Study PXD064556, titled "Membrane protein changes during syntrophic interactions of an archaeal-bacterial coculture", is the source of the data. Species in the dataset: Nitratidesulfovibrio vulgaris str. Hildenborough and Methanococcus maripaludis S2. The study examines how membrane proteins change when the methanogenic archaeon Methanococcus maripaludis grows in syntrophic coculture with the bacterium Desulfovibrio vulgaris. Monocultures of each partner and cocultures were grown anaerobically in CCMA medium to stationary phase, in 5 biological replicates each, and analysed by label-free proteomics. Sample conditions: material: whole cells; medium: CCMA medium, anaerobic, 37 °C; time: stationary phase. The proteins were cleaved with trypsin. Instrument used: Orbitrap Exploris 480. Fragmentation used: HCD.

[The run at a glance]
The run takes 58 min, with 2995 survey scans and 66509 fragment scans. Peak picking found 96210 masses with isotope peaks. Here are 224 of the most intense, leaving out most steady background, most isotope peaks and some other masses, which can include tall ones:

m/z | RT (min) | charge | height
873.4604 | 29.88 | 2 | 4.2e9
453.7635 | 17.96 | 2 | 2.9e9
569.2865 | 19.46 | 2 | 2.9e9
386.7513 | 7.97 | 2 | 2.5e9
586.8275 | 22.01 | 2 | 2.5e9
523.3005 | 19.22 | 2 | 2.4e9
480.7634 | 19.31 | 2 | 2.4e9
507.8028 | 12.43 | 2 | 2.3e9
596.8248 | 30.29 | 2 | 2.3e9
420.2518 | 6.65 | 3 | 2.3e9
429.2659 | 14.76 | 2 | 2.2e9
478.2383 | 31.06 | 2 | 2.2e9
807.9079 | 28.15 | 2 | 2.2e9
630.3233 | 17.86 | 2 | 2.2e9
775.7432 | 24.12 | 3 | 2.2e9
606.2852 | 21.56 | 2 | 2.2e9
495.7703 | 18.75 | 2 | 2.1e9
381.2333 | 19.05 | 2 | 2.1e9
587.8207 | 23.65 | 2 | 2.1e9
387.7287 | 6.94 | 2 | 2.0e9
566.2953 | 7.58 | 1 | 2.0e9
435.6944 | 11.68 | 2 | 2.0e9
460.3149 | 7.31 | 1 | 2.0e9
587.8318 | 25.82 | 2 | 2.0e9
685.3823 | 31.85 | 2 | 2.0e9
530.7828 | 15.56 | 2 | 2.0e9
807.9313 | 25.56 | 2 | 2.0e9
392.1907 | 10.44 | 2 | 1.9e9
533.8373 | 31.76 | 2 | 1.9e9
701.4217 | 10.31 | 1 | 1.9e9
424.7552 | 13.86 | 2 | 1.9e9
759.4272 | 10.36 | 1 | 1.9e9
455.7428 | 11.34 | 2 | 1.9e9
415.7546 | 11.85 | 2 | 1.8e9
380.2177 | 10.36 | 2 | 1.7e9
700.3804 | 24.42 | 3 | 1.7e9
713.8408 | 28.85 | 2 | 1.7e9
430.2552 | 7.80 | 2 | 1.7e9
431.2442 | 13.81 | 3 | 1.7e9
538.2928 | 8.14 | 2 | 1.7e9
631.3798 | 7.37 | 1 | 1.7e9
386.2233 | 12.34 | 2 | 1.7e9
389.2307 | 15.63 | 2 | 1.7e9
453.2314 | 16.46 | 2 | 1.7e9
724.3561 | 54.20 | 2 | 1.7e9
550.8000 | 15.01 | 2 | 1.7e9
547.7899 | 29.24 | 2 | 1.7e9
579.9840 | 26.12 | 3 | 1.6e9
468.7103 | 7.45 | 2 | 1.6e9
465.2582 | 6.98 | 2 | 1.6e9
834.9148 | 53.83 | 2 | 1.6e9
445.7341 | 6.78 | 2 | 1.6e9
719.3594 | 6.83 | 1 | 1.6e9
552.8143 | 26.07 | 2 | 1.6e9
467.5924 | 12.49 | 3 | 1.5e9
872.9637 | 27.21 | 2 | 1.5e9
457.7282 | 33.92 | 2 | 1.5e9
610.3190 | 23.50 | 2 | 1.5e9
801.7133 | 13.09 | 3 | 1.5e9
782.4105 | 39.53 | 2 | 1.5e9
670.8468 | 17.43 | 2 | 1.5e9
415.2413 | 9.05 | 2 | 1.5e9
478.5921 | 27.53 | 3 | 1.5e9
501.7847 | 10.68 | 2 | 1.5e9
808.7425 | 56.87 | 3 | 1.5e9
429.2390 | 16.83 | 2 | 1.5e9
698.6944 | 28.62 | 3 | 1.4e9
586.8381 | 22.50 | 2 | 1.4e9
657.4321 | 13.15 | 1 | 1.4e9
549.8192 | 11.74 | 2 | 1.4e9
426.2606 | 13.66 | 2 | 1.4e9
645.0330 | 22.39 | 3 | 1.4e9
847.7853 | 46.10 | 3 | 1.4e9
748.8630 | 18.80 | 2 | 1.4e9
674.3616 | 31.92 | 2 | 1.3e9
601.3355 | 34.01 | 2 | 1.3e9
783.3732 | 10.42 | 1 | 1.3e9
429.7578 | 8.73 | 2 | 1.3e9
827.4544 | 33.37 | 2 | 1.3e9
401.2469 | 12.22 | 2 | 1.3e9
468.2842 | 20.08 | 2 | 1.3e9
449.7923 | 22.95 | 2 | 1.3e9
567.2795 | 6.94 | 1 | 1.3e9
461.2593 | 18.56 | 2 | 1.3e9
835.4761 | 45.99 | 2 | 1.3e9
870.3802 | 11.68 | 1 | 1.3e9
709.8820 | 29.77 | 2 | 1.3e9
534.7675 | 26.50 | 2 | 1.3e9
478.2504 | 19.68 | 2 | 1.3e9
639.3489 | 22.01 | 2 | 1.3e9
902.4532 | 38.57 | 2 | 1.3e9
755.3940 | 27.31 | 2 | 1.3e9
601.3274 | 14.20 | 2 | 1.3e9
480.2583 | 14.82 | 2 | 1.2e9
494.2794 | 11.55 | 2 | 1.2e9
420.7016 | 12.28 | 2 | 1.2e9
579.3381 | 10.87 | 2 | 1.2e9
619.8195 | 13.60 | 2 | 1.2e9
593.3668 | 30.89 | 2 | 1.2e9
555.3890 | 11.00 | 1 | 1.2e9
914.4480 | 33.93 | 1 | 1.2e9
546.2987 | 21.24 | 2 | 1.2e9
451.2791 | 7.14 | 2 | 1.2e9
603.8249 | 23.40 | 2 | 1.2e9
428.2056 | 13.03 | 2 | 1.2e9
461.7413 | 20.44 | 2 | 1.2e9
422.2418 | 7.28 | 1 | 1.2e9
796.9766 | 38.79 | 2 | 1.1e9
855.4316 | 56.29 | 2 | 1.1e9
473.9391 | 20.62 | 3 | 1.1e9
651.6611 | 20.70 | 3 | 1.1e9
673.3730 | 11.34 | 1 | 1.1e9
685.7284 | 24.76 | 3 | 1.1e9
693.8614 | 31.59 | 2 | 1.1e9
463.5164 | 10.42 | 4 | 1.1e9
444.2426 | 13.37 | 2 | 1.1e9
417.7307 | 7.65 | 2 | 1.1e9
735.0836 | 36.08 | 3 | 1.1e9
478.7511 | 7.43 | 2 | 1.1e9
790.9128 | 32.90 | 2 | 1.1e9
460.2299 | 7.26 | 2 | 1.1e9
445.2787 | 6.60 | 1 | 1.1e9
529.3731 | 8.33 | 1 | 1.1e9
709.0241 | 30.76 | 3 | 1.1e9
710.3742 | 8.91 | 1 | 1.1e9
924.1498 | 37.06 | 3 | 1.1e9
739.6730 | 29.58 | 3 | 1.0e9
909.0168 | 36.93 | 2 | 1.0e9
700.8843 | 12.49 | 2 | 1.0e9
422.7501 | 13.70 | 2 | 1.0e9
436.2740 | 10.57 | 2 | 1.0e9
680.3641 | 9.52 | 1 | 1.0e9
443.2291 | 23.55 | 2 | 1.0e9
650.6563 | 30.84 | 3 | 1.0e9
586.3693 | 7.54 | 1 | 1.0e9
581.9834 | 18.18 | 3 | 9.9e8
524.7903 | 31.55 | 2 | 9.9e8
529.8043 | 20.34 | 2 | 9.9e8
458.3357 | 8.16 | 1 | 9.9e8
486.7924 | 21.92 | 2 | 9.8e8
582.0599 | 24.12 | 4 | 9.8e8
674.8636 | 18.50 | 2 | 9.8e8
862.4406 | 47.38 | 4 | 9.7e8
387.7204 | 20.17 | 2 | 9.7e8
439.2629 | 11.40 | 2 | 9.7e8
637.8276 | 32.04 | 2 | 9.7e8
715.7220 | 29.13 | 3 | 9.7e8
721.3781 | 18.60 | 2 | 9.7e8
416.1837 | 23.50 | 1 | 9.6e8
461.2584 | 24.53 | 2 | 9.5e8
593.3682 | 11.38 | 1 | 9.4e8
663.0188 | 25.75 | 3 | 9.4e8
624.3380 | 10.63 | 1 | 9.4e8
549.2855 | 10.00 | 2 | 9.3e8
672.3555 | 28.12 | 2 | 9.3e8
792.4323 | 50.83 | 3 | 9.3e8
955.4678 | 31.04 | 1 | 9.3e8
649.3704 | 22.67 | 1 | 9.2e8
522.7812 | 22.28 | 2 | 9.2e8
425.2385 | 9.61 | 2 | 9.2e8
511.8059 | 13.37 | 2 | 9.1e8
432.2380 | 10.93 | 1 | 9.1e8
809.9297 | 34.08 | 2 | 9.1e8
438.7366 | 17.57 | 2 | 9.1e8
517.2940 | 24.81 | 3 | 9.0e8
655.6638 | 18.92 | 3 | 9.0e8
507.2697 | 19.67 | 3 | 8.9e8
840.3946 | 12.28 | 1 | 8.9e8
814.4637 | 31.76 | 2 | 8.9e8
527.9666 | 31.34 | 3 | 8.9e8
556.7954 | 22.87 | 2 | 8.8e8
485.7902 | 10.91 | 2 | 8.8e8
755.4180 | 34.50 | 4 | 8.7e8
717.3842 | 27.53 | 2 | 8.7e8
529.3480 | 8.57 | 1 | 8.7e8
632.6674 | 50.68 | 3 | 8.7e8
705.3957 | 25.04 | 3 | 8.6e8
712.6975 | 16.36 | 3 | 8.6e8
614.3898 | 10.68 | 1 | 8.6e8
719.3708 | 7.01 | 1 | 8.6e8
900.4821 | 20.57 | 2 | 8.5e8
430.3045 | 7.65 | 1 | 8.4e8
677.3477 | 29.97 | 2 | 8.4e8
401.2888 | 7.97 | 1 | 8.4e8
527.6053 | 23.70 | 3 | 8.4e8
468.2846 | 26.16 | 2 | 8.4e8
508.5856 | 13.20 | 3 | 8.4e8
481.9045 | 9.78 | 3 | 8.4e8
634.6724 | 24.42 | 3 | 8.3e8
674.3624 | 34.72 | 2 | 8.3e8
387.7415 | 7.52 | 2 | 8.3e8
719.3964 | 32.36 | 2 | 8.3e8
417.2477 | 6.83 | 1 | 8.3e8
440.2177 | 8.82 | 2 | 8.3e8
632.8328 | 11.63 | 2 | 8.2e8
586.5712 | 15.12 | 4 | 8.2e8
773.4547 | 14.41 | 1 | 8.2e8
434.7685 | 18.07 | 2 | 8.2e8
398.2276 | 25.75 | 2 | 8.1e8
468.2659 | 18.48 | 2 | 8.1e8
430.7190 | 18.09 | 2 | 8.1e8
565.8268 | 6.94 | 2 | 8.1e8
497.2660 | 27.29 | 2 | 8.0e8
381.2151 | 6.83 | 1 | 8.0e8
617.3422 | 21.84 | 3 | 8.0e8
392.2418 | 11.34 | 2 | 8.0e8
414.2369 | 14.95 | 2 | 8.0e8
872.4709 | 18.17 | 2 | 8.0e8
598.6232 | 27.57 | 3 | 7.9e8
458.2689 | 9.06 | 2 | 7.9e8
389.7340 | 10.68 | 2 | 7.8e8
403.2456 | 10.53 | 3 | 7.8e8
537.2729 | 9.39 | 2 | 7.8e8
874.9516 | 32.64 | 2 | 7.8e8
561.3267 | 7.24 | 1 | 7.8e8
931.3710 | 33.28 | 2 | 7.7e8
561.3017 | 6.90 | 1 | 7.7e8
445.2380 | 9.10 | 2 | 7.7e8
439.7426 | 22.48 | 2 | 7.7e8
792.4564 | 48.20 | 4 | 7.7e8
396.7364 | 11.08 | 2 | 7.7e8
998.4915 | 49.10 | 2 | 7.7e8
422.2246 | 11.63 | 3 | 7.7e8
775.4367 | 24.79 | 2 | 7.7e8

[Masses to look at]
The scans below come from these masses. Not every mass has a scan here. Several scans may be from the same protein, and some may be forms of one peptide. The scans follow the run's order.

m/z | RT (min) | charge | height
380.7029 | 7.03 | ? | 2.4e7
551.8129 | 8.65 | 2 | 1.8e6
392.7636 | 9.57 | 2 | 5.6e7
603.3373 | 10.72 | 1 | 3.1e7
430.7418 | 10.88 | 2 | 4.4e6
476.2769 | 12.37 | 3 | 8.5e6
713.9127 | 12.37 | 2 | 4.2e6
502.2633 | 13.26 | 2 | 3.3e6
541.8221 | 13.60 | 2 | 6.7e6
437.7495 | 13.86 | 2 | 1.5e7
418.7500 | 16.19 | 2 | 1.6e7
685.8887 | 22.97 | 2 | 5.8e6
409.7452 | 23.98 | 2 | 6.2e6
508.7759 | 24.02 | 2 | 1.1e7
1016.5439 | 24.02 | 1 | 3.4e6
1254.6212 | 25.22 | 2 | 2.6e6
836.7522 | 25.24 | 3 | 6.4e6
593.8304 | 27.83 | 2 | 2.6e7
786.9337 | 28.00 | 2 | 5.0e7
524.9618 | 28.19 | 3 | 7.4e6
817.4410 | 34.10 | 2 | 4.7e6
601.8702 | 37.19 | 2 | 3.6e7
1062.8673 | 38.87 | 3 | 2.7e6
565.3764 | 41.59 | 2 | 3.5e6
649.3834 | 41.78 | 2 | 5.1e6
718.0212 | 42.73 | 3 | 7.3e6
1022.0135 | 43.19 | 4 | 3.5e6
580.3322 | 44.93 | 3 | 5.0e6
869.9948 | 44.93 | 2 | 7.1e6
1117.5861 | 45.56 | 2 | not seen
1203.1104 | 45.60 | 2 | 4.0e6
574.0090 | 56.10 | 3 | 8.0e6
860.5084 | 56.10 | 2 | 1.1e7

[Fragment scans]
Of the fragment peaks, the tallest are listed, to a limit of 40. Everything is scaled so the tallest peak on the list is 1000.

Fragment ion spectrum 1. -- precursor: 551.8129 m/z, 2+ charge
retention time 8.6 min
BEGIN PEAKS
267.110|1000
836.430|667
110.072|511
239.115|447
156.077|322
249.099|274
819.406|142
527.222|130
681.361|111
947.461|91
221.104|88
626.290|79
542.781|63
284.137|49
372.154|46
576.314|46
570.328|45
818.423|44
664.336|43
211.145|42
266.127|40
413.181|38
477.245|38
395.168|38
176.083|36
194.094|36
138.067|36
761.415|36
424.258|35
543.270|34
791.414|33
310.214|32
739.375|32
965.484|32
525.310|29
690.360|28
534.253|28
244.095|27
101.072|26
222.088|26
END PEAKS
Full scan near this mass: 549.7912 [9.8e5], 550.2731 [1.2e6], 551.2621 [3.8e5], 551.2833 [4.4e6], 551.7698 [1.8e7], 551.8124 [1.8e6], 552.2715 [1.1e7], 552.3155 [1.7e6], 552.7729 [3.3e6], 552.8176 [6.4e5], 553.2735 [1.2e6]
Call: ELVTAAEKNK, probability 60%; or another sequence or form, probability 40%
Source protein: Homoserine dehydrogenase (hom, Q6LWK7, Methanococcus maripaludis), if the peptide is right
Fragment assignments:
761.415: y7

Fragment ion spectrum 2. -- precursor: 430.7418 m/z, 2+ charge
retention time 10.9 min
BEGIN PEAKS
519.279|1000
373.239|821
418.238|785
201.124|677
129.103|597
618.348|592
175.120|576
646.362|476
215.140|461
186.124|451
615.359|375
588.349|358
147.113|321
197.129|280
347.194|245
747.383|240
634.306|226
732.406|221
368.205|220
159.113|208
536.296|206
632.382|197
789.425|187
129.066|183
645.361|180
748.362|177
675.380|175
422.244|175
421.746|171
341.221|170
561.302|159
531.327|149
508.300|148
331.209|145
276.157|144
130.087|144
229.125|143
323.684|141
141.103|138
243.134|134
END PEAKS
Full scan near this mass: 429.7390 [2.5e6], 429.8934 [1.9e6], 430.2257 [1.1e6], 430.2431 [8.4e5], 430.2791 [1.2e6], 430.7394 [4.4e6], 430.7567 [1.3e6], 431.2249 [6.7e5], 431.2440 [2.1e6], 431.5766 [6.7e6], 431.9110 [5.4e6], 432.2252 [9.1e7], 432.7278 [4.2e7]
Call: ELVTAAEK, probability 95%
Source protein: Homoserine dehydrogenase (hom, Q6LWK7, Methanococcus maripaludis)
Fragment assignments:
129.103: y1-H2O
130.087: y1-NH3
147.113: y1
215.140: a2
243.134: b2
276.157: y2
347.194: y3
519.279: y5
618.348: y6
Likely also present: AGGSGLSVGR, charge 2, m/z 430.74; its peaks: b2 129.066, y1 175.120, y3 331.209, y5 531.327, y6 588.349, y7 675.380, y8 732.406, y9 789.425

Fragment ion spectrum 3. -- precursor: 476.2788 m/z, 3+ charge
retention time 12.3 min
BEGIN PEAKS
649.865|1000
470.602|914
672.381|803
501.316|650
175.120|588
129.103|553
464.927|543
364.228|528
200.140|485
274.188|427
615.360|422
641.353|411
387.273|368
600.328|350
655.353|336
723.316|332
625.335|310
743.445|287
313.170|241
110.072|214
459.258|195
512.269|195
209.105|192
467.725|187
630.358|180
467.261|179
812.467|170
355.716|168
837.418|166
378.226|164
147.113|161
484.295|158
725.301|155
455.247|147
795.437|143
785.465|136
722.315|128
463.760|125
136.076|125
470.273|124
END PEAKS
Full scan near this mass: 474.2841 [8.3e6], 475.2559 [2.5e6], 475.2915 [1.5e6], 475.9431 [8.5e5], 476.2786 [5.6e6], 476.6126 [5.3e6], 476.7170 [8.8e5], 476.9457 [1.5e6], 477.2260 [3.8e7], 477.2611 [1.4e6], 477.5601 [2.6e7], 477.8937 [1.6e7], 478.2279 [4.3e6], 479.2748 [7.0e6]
Call: KVREELGNNLVR, probability 99%
Source protein: histidine kinase (DVU_2968, Q726Y8, Nitratidesulfovibrio vulgaris)
Fragment assignments:
175.120: y1
274.188: y2
313.170: b5-NH3++
378.226: b6++
387.273: y3
455.247: b8-NH3++
463.760: b8++
470.273: prec-H2O+++
470.602: prec-NH3+++
501.316: y4
512.269: b9-NH3++
600.328: y10++
615.360: y5
625.335: b5-NH3
641.353: y11-NH3++
649.865: y11++
655.353: y6-NH3
672.381: y6
785.465: y7
795.437: b7-NH3
812.467: b7

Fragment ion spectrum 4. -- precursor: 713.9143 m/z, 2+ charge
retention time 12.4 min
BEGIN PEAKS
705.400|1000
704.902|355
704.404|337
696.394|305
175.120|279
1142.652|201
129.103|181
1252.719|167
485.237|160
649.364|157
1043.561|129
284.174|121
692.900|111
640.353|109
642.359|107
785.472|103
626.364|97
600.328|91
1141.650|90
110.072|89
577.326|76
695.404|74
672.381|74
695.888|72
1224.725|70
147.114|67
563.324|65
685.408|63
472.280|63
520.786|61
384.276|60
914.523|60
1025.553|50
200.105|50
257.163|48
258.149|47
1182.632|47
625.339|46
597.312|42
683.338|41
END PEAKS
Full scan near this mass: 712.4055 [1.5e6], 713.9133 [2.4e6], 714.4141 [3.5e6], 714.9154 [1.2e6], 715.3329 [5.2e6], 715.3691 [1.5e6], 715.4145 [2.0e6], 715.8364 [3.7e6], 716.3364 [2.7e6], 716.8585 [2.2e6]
Same neutral mass as scan 3, at another charge and at about the same time. Recurring here: that scan's y1, y6, y7 and y10++.
Call: KVREELGNNLVR, probability 99%
Source protein: histidine kinase (DVU_2968, Q726Y8, Nitratidesulfovibrio vulgaris)
Fragment assignments:
175.120: y1
257.163: y2-NH3
384.276: b3
520.786: b9++
577.326: b10++
600.328: y10++
625.339: b5-NH3
642.359: b5
672.381: y6
704.902: prec-H2O++
705.400: prec-NH3++
785.472: y7
914.523: y8
1025.553: y9-H2O
1043.561: y9
1182.632: y10-NH3
1224.725: a11
1252.719: b11

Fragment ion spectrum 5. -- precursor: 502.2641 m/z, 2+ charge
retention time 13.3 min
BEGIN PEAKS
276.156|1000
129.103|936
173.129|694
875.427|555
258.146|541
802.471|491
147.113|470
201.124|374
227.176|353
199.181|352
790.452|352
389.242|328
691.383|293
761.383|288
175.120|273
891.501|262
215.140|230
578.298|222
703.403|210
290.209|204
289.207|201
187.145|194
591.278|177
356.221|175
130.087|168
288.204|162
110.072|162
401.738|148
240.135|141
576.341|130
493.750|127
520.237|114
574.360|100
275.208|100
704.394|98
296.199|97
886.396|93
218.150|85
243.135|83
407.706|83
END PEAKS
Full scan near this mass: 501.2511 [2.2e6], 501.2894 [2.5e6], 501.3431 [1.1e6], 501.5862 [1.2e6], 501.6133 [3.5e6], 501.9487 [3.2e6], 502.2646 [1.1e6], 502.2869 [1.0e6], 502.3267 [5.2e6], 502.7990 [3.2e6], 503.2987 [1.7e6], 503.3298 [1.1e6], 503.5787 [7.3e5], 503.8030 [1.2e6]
Call: no reliable match

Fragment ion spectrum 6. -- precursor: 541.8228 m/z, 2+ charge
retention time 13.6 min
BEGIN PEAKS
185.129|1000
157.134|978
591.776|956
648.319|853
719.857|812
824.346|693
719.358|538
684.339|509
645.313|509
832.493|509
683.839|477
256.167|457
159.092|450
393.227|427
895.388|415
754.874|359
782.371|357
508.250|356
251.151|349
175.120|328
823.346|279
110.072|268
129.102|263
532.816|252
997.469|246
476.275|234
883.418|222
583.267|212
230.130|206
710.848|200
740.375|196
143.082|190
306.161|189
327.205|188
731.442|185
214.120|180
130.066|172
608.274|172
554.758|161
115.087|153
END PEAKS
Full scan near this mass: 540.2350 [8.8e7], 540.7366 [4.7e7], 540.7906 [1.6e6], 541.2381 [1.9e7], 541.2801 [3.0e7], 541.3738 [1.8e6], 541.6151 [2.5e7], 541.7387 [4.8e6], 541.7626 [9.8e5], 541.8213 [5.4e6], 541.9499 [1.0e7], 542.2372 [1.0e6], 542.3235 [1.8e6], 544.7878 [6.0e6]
Call: LHTTVTAALR, probability 70%; or another sequence or form, probability 30%
Source protein: histidine kinase (DVU_2968, Q726Y8, Nitratidesulfovibrio vulgaris), if the peptide is right
Fragment assignments:
110.072: Imm-H
175.120: y1
251.151: b2
476.275: y9-H2O++
532.816: prec-H2O++
731.442: y7
832.493: y8
Likely also present: LAAALGQNTHHDFAR, charge 3, m/z 541.28; its peaks: b2 185.129, b3 256.167, b4 327.205, y3 393.227, y4 508.250, y5 645.313, y6 782.371, y7 883.418

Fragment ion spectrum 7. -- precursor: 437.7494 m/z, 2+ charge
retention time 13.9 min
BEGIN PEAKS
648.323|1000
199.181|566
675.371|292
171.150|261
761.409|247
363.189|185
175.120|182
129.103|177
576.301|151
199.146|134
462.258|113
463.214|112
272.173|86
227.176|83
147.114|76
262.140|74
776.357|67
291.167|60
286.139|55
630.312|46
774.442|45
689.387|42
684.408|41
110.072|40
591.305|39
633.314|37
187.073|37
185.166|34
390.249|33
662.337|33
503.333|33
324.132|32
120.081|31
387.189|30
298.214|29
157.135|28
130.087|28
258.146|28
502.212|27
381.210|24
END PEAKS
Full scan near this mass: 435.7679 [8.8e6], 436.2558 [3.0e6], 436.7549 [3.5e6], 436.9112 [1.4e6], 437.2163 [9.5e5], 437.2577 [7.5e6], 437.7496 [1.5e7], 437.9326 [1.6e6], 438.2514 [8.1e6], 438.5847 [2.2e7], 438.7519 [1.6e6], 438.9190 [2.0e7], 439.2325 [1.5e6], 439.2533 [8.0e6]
Call: LIGEVTDK, probability 99%
Source protein: Homoserine dehydrogenase (hom, Q6LWK7, Methanococcus maripaludis)
Fragment assignments:
129.103: y1-H2O
130.087: y1-NH3
147.114: y1
187.073: GE internal
199.181: a2
227.176: b2
262.140: y2
286.139: GEV internal
363.189: y3
381.210: y7++
387.189: GEVT internal
462.258: y4
591.305: y5
630.312: y6-H2O
648.323: y6
761.409: y7

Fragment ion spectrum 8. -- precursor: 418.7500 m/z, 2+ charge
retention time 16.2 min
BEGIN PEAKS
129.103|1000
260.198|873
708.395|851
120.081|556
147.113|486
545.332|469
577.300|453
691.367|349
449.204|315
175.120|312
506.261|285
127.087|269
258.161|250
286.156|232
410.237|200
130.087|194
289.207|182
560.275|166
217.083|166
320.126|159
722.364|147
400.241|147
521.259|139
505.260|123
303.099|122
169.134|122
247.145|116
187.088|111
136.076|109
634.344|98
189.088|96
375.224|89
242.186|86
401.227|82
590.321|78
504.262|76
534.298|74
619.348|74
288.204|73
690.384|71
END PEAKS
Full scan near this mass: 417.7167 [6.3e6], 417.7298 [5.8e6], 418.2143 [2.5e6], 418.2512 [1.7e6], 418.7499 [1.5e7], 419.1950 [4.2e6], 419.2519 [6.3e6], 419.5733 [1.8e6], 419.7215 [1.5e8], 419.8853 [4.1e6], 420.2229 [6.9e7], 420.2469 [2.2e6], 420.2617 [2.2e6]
Call: KYGLDLK, probability 99%
Source protein: Homoserine dehydrogenase (hom, Q6LWK7, Methanococcus maripaludis)
Fragment assignments:
129.103: y1-H2O
130.087: y1-NH3
136.076: Imm-Y
147.113: y1
242.186: y2-H2O
260.198: y2
375.224: y3
410.237: prec-NH3++
449.204: YGLD internal
545.332: y5
560.275: b5-NH3
577.300: b5
690.384: b6
691.367: y6-NH3
708.395: y6

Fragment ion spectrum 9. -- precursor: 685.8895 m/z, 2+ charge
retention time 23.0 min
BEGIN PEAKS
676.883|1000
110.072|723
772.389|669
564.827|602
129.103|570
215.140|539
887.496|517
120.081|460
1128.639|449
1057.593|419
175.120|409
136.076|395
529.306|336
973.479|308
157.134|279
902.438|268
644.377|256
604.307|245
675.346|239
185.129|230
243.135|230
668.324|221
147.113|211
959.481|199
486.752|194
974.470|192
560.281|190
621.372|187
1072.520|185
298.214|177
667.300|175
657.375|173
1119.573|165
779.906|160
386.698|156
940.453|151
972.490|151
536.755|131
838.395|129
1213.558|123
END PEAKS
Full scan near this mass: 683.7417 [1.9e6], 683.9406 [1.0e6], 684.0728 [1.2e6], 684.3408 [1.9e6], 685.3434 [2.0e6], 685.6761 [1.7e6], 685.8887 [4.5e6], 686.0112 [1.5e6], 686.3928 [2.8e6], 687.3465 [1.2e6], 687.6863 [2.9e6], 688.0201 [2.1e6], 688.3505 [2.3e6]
Call: ELAGLDKEVLQR, probability 99%
Source protein: Replication restart protein PriA (priA, Q72CJ9, Nitratidesulfovibrio vulgaris)
Fragment assignments:
175.120: y1
215.140: a2
243.135: b2
529.306: y9++
564.827: y10++
621.372: y11++
644.377: y5
676.883: prec-H2O++
887.496: y7
1057.593: y9
1128.639: y10

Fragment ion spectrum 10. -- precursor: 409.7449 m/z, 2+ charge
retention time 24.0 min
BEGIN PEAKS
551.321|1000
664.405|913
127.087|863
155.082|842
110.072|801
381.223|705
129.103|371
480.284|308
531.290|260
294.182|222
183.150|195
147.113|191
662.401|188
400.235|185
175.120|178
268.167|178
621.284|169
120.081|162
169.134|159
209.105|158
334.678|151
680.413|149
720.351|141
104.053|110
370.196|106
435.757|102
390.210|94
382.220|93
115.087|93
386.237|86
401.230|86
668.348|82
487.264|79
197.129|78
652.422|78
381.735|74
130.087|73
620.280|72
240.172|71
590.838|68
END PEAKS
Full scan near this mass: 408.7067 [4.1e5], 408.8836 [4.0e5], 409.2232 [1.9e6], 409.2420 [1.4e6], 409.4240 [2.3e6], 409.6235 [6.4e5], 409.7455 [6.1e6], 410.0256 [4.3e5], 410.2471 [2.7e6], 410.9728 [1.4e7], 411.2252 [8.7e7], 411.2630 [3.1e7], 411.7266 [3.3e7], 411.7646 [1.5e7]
Call: GPLAVSFK, probability 99%
Source protein: Homoserine dehydrogenase (hom, Q6LWK7, Methanococcus maripaludis)
Fragment assignments:
120.081: Imm-F
127.087: a2
129.103: y1-H2O
130.087: y1-NH3
147.113: y1
155.082: b2
240.172: a3
268.167: b3
294.182: y2
401.230: prec-NH3++
480.284: y4
551.321: y5
664.405: y6

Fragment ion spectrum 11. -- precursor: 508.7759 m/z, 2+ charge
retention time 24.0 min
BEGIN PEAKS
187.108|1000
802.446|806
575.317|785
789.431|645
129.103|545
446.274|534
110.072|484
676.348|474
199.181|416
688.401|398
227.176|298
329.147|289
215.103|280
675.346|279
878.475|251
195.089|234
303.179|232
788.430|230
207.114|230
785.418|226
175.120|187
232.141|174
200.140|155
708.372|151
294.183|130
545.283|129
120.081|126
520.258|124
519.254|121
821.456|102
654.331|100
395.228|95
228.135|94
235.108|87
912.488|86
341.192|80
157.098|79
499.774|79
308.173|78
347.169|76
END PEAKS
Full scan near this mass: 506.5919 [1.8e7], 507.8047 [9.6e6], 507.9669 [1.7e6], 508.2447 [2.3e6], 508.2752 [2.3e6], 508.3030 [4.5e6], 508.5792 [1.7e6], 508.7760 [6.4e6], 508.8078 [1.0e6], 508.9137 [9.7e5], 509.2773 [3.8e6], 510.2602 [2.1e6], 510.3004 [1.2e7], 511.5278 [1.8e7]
Call: DVNLEGITR, probability 99%
Source protein: Homoserine dehydrogenase (hom, Q6LWK7, Methanococcus maripaludis)
Fragment assignments:
175.120: y1
187.108: a2
200.140: NL-CO internal
215.103: b2
228.135: NL internal
329.147: b3
446.274: y4
499.774: prec-H2O++
575.317: y5
688.401: y6
785.418: y7-NH3
802.446: y7

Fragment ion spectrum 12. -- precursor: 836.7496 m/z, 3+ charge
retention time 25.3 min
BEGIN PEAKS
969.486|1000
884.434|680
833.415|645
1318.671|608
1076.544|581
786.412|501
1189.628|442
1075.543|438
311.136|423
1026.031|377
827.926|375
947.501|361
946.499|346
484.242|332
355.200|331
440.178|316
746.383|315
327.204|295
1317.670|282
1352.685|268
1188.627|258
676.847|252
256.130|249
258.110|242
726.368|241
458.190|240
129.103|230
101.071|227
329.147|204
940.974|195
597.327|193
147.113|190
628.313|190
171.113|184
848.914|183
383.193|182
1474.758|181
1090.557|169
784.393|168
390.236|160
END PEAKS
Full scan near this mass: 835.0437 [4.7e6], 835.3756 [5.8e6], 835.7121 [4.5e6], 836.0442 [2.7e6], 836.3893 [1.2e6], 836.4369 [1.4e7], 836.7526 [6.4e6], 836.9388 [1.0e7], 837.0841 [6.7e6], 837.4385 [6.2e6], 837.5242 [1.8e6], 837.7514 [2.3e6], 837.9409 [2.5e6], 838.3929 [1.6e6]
Call: EAQELGIAETNPHQDISGLDTAAK, probability 90%
Source protein: Homoserine dehydrogenase (hom, Q6LWK7, Methanococcus maripaludis)
Fragment assignments:
101.071: Imm-Q
129.103: y1-H2O
147.113: y1
311.136: b3-H2O
329.147: b3
390.236: y4
440.178: b4-H2O
458.190: b4
676.847: y13++
784.393: y15++
848.914: y16++
884.434: y17++
940.974: y18++
969.486: y19++
1026.031: y20++
1090.557: y21++
1352.685: y13
Likely also present: TPGVEIEISGGGSGNGIK, charge 2, m/z 836.44; its peaks: b3 256.130, b4 355.200, b5 484.242, b6 597.327, b7 726.368, y9 746.383, y10 833.415, y11 946.499, y12 1075.543, y13 1188.627, y14 1317.670

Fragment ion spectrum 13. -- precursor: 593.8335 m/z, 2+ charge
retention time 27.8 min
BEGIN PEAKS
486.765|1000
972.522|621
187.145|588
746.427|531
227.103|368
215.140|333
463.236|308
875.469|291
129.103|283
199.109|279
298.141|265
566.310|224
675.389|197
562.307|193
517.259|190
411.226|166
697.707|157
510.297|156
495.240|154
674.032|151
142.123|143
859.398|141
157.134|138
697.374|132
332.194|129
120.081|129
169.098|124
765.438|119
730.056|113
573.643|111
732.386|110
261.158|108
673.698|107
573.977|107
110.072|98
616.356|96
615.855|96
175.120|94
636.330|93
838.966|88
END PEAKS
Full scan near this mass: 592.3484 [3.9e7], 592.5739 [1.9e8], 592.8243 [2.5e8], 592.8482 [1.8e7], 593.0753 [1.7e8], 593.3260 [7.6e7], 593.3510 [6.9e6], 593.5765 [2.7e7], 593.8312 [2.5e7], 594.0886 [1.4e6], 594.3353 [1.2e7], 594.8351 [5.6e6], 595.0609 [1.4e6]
Call: ITPEALVMANK, probability 99%
Source protein: Homoserine dehydrogenase (hom, Q6LWK7, Methanococcus maripaludis)
Fragment assignments:
129.103: y1-H2O
187.145: a2
199.109: TP internal
215.140: b2
227.103: PE internal
261.158: y2
298.141: PEA internal
332.194: y3
411.226: PEAL internal
463.236: y4
486.765: y9++
510.297: PEALV internal
562.307: y5
675.389: y6
746.427: y7
875.469: y8
972.522: y9

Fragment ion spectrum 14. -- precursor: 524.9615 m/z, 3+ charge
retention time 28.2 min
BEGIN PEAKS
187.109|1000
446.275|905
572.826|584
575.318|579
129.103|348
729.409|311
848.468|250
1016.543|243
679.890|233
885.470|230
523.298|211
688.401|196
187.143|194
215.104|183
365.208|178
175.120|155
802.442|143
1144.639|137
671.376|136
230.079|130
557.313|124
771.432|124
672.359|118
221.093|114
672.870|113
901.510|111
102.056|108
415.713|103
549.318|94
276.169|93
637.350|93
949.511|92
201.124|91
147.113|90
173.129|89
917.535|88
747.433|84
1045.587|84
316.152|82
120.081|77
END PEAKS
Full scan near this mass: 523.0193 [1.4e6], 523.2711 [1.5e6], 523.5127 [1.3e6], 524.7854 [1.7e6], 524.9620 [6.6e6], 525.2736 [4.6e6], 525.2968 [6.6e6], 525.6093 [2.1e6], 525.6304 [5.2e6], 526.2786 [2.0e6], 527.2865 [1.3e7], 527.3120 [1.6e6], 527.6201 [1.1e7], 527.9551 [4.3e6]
Compared with scan 11, this peptide measures about 556.33 Da heavier. Shared peaks include scan 11's b2, y1, y4, y5, y6 and y7. Shifted by that mass: scan 11's b3 to 885.470 (b8 here).
Call: DVTIKDVNLEGITR, probability 99%
Source protein: Homoserine dehydrogenase (hom, Q6LWK7, Methanococcus maripaludis)
Fragment assignments:
102.056: Imm-E
173.129: VT-CO internal
175.120: y1
187.109: a2
201.124: VT internal
215.104: b2
276.169: y2
316.152: b3
446.275: y4
557.313: y5-H2O
572.826: y10++
575.318: y5
671.376: y6-NH3
672.359: b6
679.890: y12++
688.401: y6
771.432: b7
802.442: y7
885.470: b8
901.510: y8
1016.543: y9
1144.639: y10

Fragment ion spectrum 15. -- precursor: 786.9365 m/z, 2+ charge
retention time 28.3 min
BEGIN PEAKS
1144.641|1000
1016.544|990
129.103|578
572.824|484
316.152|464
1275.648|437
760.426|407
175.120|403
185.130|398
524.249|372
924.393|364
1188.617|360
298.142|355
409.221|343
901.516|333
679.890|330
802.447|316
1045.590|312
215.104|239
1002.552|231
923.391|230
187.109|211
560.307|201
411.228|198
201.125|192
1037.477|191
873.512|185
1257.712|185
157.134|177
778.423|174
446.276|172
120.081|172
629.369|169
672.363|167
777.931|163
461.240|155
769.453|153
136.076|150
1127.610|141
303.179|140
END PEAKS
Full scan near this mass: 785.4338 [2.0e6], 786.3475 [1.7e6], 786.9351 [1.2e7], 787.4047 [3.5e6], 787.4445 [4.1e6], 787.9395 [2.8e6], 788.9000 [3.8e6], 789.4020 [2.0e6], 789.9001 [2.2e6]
Same neutral mass as scan 14, at another charge and at about the same time. Shared peaks include scan 14's y1, y4, y7, y8, y9, y10, y10++ and y12++.
Call: DVTIKDVNLEGITR, probability 99%
Source protein: Homoserine dehydrogenase (hom, Q6LWK7, Methanococcus maripaludis)
Fragment assignments:
175.120: y1
187.109: a2
201.125: VT internal
215.104: b2
298.142: b3-H2O
316.152: b3
411.228: b4-H2O
446.276: y4
572.824: y10++
629.369: y11++
672.363: b6
679.890: y12++
777.931: prec-H2O++
778.423: prec-NH3++
802.447: y7
901.516: y8
1016.544: y9
1127.610: b10
1144.641: y10
Likely also present: LALSGEEITVVNAEK, charge 2, m/z 786.94; its peaks: b2 185.130, y4 461.240, y5 560.307, y7 760.426, y8 873.512, y9 1002.552, y11 1188.617, y12 1275.648

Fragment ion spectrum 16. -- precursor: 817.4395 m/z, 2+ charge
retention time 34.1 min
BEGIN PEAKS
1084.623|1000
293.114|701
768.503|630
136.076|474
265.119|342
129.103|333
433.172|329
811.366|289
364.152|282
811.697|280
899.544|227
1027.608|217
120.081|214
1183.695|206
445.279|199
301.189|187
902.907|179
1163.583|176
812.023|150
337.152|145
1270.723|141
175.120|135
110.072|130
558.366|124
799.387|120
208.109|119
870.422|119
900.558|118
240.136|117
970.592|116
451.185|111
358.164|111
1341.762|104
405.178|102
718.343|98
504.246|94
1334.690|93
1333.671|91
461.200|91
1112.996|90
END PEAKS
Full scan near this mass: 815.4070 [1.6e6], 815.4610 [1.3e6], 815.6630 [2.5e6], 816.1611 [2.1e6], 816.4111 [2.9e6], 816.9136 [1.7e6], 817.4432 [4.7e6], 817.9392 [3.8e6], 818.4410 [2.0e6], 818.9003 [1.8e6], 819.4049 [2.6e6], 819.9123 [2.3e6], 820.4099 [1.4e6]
Call: YEASVGGAMPIINLAK, probability 99%
Source protein: Homoserine dehydrogenase (hom, Q6LWK7, Methanococcus maripaludis)
Fragment assignments:
129.103: y1-H2O
136.076: Imm-Y
265.119: a2
293.114: b2
364.152: b3
433.172: b4-H2O
445.279: y4
451.185: b4
558.366: y5
768.503: y7
899.544: y8
1027.608: y10
1084.623: y11
1183.695: y12
1270.723: y13
1341.762: y14

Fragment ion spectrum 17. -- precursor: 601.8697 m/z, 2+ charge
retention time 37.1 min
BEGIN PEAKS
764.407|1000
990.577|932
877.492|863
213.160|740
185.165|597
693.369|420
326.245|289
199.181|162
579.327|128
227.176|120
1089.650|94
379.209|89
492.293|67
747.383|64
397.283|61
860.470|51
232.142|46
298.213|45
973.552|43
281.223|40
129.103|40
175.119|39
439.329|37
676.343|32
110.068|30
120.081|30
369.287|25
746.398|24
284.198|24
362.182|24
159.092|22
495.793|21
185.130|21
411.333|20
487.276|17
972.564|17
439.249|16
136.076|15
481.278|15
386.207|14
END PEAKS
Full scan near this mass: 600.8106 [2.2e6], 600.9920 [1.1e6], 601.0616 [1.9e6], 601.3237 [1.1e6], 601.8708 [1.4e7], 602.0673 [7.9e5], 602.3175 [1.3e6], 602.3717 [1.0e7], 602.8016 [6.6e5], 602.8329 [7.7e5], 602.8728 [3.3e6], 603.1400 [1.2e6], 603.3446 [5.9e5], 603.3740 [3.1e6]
Call: IVILANSIFGR, probability 50%; or IVILANSLFGR, probability 50%
I/L variants: identical fragment masses.
Source protein: Homoserine dehydrogenase (hom, Q6LWK7, Methanococcus maripaludis)
Fragment assignments (first sequence):
120.081: Imm-F
175.119: y1
185.130: LA internal
185.165: a2
199.181: IL-CO internal
213.160: b2
227.176: IL internal
232.142: y2
298.213: ILA internal
326.245: b3
362.182: y3-NH3
379.209: y3
386.207: LANS internal
397.283: VILA internal
411.333: a4
439.249: y8++
439.329: b4
487.276: y9-NH3++
492.293: y4
495.793: y9++
579.327: y5
676.343: y6-NH3
693.369: y6
746.398: y7-H2O
747.383: y7-NH3
764.407: y7
860.470: y8-NH3
877.492: y8
972.564: y9-H2O
973.552: y9-NH3
990.577: y9
1089.650: y10

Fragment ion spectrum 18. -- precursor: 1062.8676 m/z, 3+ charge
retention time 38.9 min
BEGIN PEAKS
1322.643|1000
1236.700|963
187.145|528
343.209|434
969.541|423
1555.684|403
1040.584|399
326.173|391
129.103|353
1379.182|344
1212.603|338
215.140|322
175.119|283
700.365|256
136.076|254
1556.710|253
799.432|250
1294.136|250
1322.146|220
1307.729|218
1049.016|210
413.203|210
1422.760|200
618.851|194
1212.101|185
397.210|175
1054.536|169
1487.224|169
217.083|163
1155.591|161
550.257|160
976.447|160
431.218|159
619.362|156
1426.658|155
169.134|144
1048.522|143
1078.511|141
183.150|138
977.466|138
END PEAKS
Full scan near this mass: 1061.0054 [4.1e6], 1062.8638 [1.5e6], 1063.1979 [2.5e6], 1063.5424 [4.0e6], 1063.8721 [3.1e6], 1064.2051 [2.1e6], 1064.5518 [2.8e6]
Call: TLSELGYNNVEVVLGDGTKGYLENAPYDR, probability 90%
Source protein: Protein-L-isoaspartate O-methyltransferase (pcm, Q6M116, Methanococcus maripaludis)
Fragment assignments:
136.076: Imm-Y
175.119: y1
187.145: a2
215.140: b2
413.203: b4-H2O
431.218: b4
977.466: y8
1048.522: y19++
1049.016: y19++ M+1
1212.101: y22++
1212.603: y22++ M+1
1322.146: y24++

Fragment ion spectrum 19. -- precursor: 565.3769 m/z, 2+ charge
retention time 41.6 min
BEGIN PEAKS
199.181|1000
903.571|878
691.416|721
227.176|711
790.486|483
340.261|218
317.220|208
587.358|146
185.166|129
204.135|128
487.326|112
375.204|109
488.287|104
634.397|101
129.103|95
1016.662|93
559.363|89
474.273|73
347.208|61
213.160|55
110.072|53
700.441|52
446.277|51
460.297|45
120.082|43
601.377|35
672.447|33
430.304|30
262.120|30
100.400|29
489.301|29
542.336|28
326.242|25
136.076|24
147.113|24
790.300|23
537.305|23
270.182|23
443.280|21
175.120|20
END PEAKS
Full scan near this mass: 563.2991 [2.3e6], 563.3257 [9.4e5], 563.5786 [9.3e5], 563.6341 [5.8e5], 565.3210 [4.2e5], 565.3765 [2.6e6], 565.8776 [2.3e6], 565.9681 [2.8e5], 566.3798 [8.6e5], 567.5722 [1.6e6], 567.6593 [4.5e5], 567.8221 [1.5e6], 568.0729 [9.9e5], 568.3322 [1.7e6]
Call: IILVGFGIIGK, probability 99%
Source protein: Homoserine dehydrogenase (hom, Q6LWK7, Methanococcus maripaludis)
Fragment assignments:
120.082: Imm-F
129.103: y1-H2O
147.113: y1
185.166: LV-CO internal
199.181: a2
204.135: y2
213.160: LV internal
227.176: b2
262.120: GFG internal
270.182: LVG internal
317.220: y3
340.261: b3
375.204: GFGI internal
430.304: y4
487.326: y5
634.397: y6
672.447: a7
691.416: y7
700.441: b7
790.486: y8
903.571: y9
1016.662: y10

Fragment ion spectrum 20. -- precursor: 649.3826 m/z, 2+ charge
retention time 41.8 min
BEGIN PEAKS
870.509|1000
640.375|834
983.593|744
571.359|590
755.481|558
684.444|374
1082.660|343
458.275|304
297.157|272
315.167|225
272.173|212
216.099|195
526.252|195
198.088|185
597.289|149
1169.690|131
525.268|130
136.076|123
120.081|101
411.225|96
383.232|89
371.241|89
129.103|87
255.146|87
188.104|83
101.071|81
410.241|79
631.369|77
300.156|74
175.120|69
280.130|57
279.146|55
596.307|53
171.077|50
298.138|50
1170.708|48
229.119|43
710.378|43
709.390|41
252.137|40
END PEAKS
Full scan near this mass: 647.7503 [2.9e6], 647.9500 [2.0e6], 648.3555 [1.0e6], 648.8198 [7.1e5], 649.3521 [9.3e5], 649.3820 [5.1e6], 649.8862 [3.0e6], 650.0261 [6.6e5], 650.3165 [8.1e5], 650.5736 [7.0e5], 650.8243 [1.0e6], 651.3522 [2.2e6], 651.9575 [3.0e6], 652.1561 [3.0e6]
Call: QSVIDAILSVPR, probability 50%; or QSVIDALLSVPR, probability 50%
I/L variants: identical fragment masses.
Source protein: Protein-L-isoaspartate O-methyltransferase (pcm, Q6M116, Methanococcus maripaludis)
Fragment assignments (first sequence):
101.071: a1
175.120: y1
188.104: a2
198.088: b2-H2O
216.099: b2
229.119: ID internal
255.146: y2-NH3
272.173: y2
297.157: b3-H2O
298.138: b3-NH3
300.156: IDA internal
315.167: b3
371.241: y3
410.241: b4-H2O
411.225: b4-NH3
458.275: y4
525.268: b5-H2O
526.252: b5-NH3
571.359: y5
596.307: b6-H2O
597.289: b6-NH3
640.375: prec-H2O++
684.444: y6
709.390: b7-H2O
710.378: b7-NH3
755.481: y7
870.509: y8
983.593: y9
1082.660: y10
1169.690: y11

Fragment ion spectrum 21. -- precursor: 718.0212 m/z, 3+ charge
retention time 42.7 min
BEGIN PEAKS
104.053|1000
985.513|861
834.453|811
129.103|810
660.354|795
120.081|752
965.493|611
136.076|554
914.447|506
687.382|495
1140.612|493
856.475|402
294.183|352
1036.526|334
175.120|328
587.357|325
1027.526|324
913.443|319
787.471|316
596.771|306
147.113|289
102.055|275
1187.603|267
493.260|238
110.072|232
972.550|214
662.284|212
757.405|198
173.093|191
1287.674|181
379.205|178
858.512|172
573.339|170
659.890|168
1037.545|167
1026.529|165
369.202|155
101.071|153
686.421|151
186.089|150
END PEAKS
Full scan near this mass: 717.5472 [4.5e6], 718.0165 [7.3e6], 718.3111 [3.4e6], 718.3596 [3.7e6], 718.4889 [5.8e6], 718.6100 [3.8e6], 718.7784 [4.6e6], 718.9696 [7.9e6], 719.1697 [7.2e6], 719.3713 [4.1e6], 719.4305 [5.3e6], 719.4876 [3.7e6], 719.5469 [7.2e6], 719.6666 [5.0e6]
Call: unidentified
Seems to contain ions of: RQFLDPVEMAMFNADVIR, charge 3, m/z 718.02; its peaks: y1 175.120, y5 573.339, y6 687.382, y8 965.493, b8 985.513, y9 1036.526

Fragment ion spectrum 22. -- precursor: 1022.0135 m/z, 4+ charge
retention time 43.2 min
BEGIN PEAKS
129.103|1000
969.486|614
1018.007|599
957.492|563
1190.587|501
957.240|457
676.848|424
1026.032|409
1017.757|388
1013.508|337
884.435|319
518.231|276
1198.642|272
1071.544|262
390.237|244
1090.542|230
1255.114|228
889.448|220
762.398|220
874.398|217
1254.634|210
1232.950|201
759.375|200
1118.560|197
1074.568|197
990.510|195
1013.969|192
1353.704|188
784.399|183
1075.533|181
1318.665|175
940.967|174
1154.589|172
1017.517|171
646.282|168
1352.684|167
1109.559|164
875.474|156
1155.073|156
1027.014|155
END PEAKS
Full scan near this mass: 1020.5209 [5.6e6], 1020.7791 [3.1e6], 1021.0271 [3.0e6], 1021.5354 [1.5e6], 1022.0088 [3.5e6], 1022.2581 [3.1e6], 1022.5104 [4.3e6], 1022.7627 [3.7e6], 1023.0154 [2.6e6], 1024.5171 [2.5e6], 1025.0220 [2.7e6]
Against scan 12, the neutral mass is about 1576.80 Da heavier. Recurring here: scan 12's y13, y13++, y15++, y17++, y18++, y19++, y20++ and y21++.
Call: MEKEQLDFDTVLKEAQELGIAETNPHQDISGLDTAAK, probability 99%
Source protein: Homoserine dehydrogenase (hom, Q6LWK7, Methanococcus maripaludis)
Fragment assignments:
129.103: y1-H2O
390.237: y4
518.231: b4
646.282: b5
676.848: y13++
759.375: b6
762.398: y8
784.399: y15++
874.398: b7
875.474: y9
884.435: y17++
889.448: b15++
940.967: y18++
969.486: y19++
990.510: y10
1017.517: prec-H2O++++
1017.757: prec-NH3++++
1018.007: b17++
1026.032: y20++
1090.542: y21++
1109.559: y31+++
1118.560: y11
1154.589: y22++
1232.950: y34+++
1254.634: y24++
1318.665: y25++
1352.684: y13

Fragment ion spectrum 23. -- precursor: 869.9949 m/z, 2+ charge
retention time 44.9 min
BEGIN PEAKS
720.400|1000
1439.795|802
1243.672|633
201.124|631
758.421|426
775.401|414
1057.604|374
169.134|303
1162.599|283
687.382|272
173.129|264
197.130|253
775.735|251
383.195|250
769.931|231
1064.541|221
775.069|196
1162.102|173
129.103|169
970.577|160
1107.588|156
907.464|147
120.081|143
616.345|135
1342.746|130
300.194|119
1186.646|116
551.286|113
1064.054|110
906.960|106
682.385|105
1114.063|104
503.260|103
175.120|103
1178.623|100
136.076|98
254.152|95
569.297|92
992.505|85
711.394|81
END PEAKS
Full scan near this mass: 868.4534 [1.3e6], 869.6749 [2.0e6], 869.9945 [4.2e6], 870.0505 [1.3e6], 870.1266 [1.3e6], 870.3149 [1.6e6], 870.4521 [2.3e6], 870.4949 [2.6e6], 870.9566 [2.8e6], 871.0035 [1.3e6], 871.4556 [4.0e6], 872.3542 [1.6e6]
Call: TVVPVGESVLAALEQAR, probability 99%
Source protein: histidine kinase (DVU_2968, Q726Y8, Nitratidesulfovibrio vulgaris)
Fragment assignments:
169.134: VP-CO internal
173.129: a2
175.120: y1
197.130: VP internal
201.124: b2
254.152: PVG internal
300.194: b3
383.195: PVGE internal
503.260: y4
569.297: PVGESV internal
616.345: y5
682.385: b7
687.382: y6
711.394: y14-H2O++
720.400: y14++
758.421: y7
769.931: y15++
970.577: y9
1057.604: y10
1186.646: y11
1243.672: y12
1342.746: y13
1439.795: y14

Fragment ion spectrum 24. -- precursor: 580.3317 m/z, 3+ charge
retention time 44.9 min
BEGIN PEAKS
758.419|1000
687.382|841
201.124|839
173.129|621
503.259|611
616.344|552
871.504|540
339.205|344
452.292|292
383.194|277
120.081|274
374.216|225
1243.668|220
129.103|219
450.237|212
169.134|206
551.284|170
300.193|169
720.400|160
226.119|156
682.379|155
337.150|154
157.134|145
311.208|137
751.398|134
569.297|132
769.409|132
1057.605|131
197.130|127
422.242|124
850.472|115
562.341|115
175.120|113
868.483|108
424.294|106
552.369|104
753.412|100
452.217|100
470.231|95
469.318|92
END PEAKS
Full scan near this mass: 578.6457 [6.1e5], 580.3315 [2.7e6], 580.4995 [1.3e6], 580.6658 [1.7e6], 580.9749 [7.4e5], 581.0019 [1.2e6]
The same neutral mass as scan 23, in a different charge state and at about the same time. The peaks in common include scan 23's y1, y4, y5, y6, y7, y10, y12 and y14++.
Call: TVVPVGESVLAALEQAR, probability 99%
Source protein: histidine kinase (DVU_2968, Q726Y8, Nitratidesulfovibrio vulgaris)
Fragment assignments:
169.134: VP-CO internal
173.129: a2
175.120: y1
197.130: VP internal
201.124: b2
300.193: b3
374.216: y3
383.194: PVGE internal
503.259: y4
569.297: PVGESV internal
616.344: y5
682.379: b7
687.382: y6
720.400: y14++
751.398: b8-H2O
758.419: y7
769.409: b8
850.472: b9-H2O
868.483: b9
871.504: y8
1057.605: y10
1243.668: y12

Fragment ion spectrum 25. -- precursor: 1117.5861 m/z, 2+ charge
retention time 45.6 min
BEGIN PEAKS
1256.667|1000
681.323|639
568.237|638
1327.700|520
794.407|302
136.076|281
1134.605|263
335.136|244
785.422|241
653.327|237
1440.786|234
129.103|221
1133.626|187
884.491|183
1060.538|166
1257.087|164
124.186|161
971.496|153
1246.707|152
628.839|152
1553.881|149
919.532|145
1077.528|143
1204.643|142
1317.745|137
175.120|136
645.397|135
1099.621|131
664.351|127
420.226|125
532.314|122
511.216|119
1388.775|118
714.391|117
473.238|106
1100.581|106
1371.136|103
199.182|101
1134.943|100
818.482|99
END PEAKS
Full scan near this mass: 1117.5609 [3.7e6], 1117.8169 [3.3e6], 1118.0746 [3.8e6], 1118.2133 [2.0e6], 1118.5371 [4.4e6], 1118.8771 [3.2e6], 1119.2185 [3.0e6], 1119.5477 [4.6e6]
Call: (pyro)-QLNDGGILLAPVGAHFQTLMR, probability 60%; or (pyro)-QLNDGGILIAPVGAHFQTLMR, probability 30%
I/L variants: identical fragment masses.
Source protein: Protein-L-isoaspartate O-methyltransferase (pcm, Q6M116, Methanococcus maripaludis)
Fragment assignments (first sequence):
175.120: y1
511.216: b5
568.237: b6
628.839: y11++
653.327: a7
664.351: y12++
681.323: b7
794.407: b8
1060.538: y9
1256.667: y11
1327.700: y12
1440.786: y13
1553.881: y14

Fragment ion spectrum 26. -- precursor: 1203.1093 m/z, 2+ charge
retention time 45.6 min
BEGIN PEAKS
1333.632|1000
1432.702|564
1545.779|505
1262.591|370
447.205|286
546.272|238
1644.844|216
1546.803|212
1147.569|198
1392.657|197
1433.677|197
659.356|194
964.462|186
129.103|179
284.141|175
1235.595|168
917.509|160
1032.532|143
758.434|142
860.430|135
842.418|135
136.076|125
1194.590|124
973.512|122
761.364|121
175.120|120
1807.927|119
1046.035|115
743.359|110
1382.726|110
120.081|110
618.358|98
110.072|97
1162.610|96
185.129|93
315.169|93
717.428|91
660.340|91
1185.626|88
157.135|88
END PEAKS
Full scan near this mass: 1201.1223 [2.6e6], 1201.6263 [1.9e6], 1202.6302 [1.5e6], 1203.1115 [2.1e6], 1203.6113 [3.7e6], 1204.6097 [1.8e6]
Call: AAATPWYVLVADDDAEVQTITR, probability 99%
Source protein: histidine kinase (DVU_2968, Q726Y8, Nitratidesulfovibrio vulgaris)
Fragment assignments:
136.076: Imm-Y
175.120: y1
284.141: PW internal
315.169: b4
447.205: PWY internal
546.272: PWYV internal
618.358: y5
659.356: PWYVL internal
717.428: y6
743.359: b7-H2O
761.364: b7
842.418: b8-H2O
860.430: b8
917.509: y8
973.512: b9
1032.532: y9
1046.035: y18++
1147.569: y10
1194.590: prec-NH3++
1262.591: y11
1333.632: y12
1432.702: y13
1545.779: y14
1644.844: y15
1807.927: y16

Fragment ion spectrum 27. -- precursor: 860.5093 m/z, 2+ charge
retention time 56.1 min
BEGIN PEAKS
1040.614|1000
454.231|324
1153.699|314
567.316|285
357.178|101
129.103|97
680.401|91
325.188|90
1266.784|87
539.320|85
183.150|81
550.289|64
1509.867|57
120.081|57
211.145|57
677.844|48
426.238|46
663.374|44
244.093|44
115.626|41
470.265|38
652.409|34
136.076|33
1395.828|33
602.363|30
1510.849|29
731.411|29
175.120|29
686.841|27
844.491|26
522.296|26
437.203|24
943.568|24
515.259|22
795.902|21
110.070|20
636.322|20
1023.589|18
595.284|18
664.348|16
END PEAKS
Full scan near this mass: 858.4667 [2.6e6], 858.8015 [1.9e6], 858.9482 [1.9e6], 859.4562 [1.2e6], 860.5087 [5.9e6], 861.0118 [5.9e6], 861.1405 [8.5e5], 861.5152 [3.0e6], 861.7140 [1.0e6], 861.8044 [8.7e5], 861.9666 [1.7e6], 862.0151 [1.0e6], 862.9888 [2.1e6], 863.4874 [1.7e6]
Call: PLNEIIPVIENLISR, probability 99%
Source protein: Protein-L-isoaspartate O-methyltransferase (pcm, Q6M116, Methanococcus maripaludis)
Fragment assignments:
175.120: y1
183.150: a2
211.145: b2
244.093: NE internal
325.188: b3
357.178: LNE internal
426.238: a4
437.203: b4-NH3
454.231: b4
470.265: LNEI internal
539.320: a5
550.289: b5-NH3
567.316: b5
602.363: y5
652.409: a6
663.374: b6-NH3
680.401: b6
731.411: y6
844.491: y7
943.568: y8
1023.589: y9-NH3
1040.614: y9
1153.699: y10
1266.784: y11
1395.828: y12
1509.867: y13

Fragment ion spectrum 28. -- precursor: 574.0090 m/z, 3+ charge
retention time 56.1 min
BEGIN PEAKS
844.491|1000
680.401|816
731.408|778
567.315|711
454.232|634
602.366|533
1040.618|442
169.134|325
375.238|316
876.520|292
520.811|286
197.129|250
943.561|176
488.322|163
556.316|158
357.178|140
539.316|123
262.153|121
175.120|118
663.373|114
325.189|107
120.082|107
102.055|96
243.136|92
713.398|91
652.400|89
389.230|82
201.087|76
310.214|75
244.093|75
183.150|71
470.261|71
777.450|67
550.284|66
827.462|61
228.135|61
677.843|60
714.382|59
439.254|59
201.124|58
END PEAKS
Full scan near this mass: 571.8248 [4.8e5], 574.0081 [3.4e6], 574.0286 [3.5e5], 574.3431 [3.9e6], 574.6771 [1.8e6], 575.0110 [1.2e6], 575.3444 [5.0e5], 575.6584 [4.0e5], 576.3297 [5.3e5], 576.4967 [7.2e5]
The same neutral mass as scan 27, at another charge and at about the same time. The peaks in common include scan 27's b5, b6, y1, y5, y6, y7, y8 and y9.
Call: PLNEIIPVIENLISR, probability 99%
Source protein: Protein-L-isoaspartate O-methyltransferase (pcm, Q6M116, Methanococcus maripaludis)
Fragment assignments:
102.055: Imm-E
169.134: PV-CO internal
175.120: y1
183.150: a2
197.129: PV internal
201.124: IS internal
228.135: LN internal
243.136: EI internal
244.093: NE internal
262.153: y2
310.214: IPV internal
325.189: b3
357.178: LNE internal
375.238: y3
454.232: b4
470.261: LNEI internal
488.322: y4
520.811: y9++
550.284: b5-NH3
567.315: b5
602.366: y5
663.373: b6-NH3
680.401: b6
713.398: y6-H2O
714.382: y6-NH3
731.408: y6
777.450: b7
827.462: y7-NH3
844.491: y7
876.520: b8
943.561: y8
1040.618: y9

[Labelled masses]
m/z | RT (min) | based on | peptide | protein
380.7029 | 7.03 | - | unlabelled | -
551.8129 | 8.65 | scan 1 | ELVTAAEKNK (uncertain) | hom, if the peptide is right
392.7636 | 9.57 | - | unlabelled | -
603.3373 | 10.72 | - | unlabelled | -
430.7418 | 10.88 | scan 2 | ELVTAAEK | hom
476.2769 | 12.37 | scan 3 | KVREELGNNLVR | histidine kinase (Q726Y8)
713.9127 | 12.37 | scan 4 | KVREELGNNLVR | histidine kinase (Q726Y8)
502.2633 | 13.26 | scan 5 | unlabelled | -
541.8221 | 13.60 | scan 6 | LHTTVTAALR (uncertain) | histidine kinase (Q726Y8), if the peptide is right
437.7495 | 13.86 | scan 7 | LIGEVTDK | hom
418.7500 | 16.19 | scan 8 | KYGLDLK | hom
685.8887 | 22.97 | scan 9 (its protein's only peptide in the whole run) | ELAGLDKEVLQR | priA (rests on one peptide)
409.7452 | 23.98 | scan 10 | GPLAVSFK | hom
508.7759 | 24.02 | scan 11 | DVNLEGITR | hom
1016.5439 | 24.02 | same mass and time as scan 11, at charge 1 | DVNLEGITR | hom
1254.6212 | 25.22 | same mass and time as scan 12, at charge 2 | EAQELGIAETNPHQDISGLDTAAK | hom
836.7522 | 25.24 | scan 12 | EAQELGIAETNPHQDISGLDTAAK | hom
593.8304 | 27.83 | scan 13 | ITPEALVMANK | hom
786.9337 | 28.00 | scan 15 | DVTIKDVNLEGITR | hom
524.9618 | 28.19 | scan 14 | DVTIKDVNLEGITR | hom
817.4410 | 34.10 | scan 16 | YEASVGGAMPIINLAK | hom
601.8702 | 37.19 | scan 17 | IVILANSIFGR (I or L uncertain) | hom
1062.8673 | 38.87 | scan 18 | TLSELGYNNVEVVLGDGTKGYLENAPYDR | pcm
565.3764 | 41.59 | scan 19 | IILVGFGIIGK | hom
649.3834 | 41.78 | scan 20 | QSVIDAILSVPR (I or L uncertain) | pcm
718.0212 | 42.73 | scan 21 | unlabelled | -
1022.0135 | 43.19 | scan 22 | MEKEQLDFDTVLKEAQELGIAETNPHQDISGLDTAAK | hom
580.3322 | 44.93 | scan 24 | TVVPVGESVLAALEQAR | histidine kinase (Q726Y8)
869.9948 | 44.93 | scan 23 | TVVPVGESVLAALEQAR | histidine kinase (Q726Y8)
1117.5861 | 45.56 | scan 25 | (pyro)-QLNDGGILLAPVGAHFQTLMR (I or L uncertain) | pcm
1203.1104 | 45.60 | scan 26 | AAATPWYVLVADDDAEVQTITR | histidine kinase (Q726Y8)
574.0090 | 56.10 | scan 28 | PLNEIIPVIENLISR | pcm
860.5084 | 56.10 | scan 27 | PLNEIIPVIENLISR | pcm

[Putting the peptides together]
- Scans 2, 7, 8, 10, 11, 12, 13, 14, 15, 16, 17, 19 and 22: 12 peptides of Homoserine dehydrogenase (hom, Q6LWK7, Methanococcus maripaludis). These scans cover residues 3-13, 29-35, 125-140, 147-162, 188-260 and 267-274 of its 337 residues. Scan 1 may belong here too.
- Scans 3, 4, 23, 24 and 26: 3 peptides of histidine kinase (DVU_2968, Q726Y8, Nitratidesulfovibrio vulgaris). These scans cover residues 27-48, 103-114 and 242-258 of its 398 residues. Scan 6 may belong here too.
- Scans 18, 20, 25, 27 and 28: 4 peptides of Protein-L-isoaspartate O-methyltransferase (pcm, Q6M116, Methanococcus maripaludis). These scans cover residues 2-16, 22-33, 120-148 and 165-185 of its 212 residues.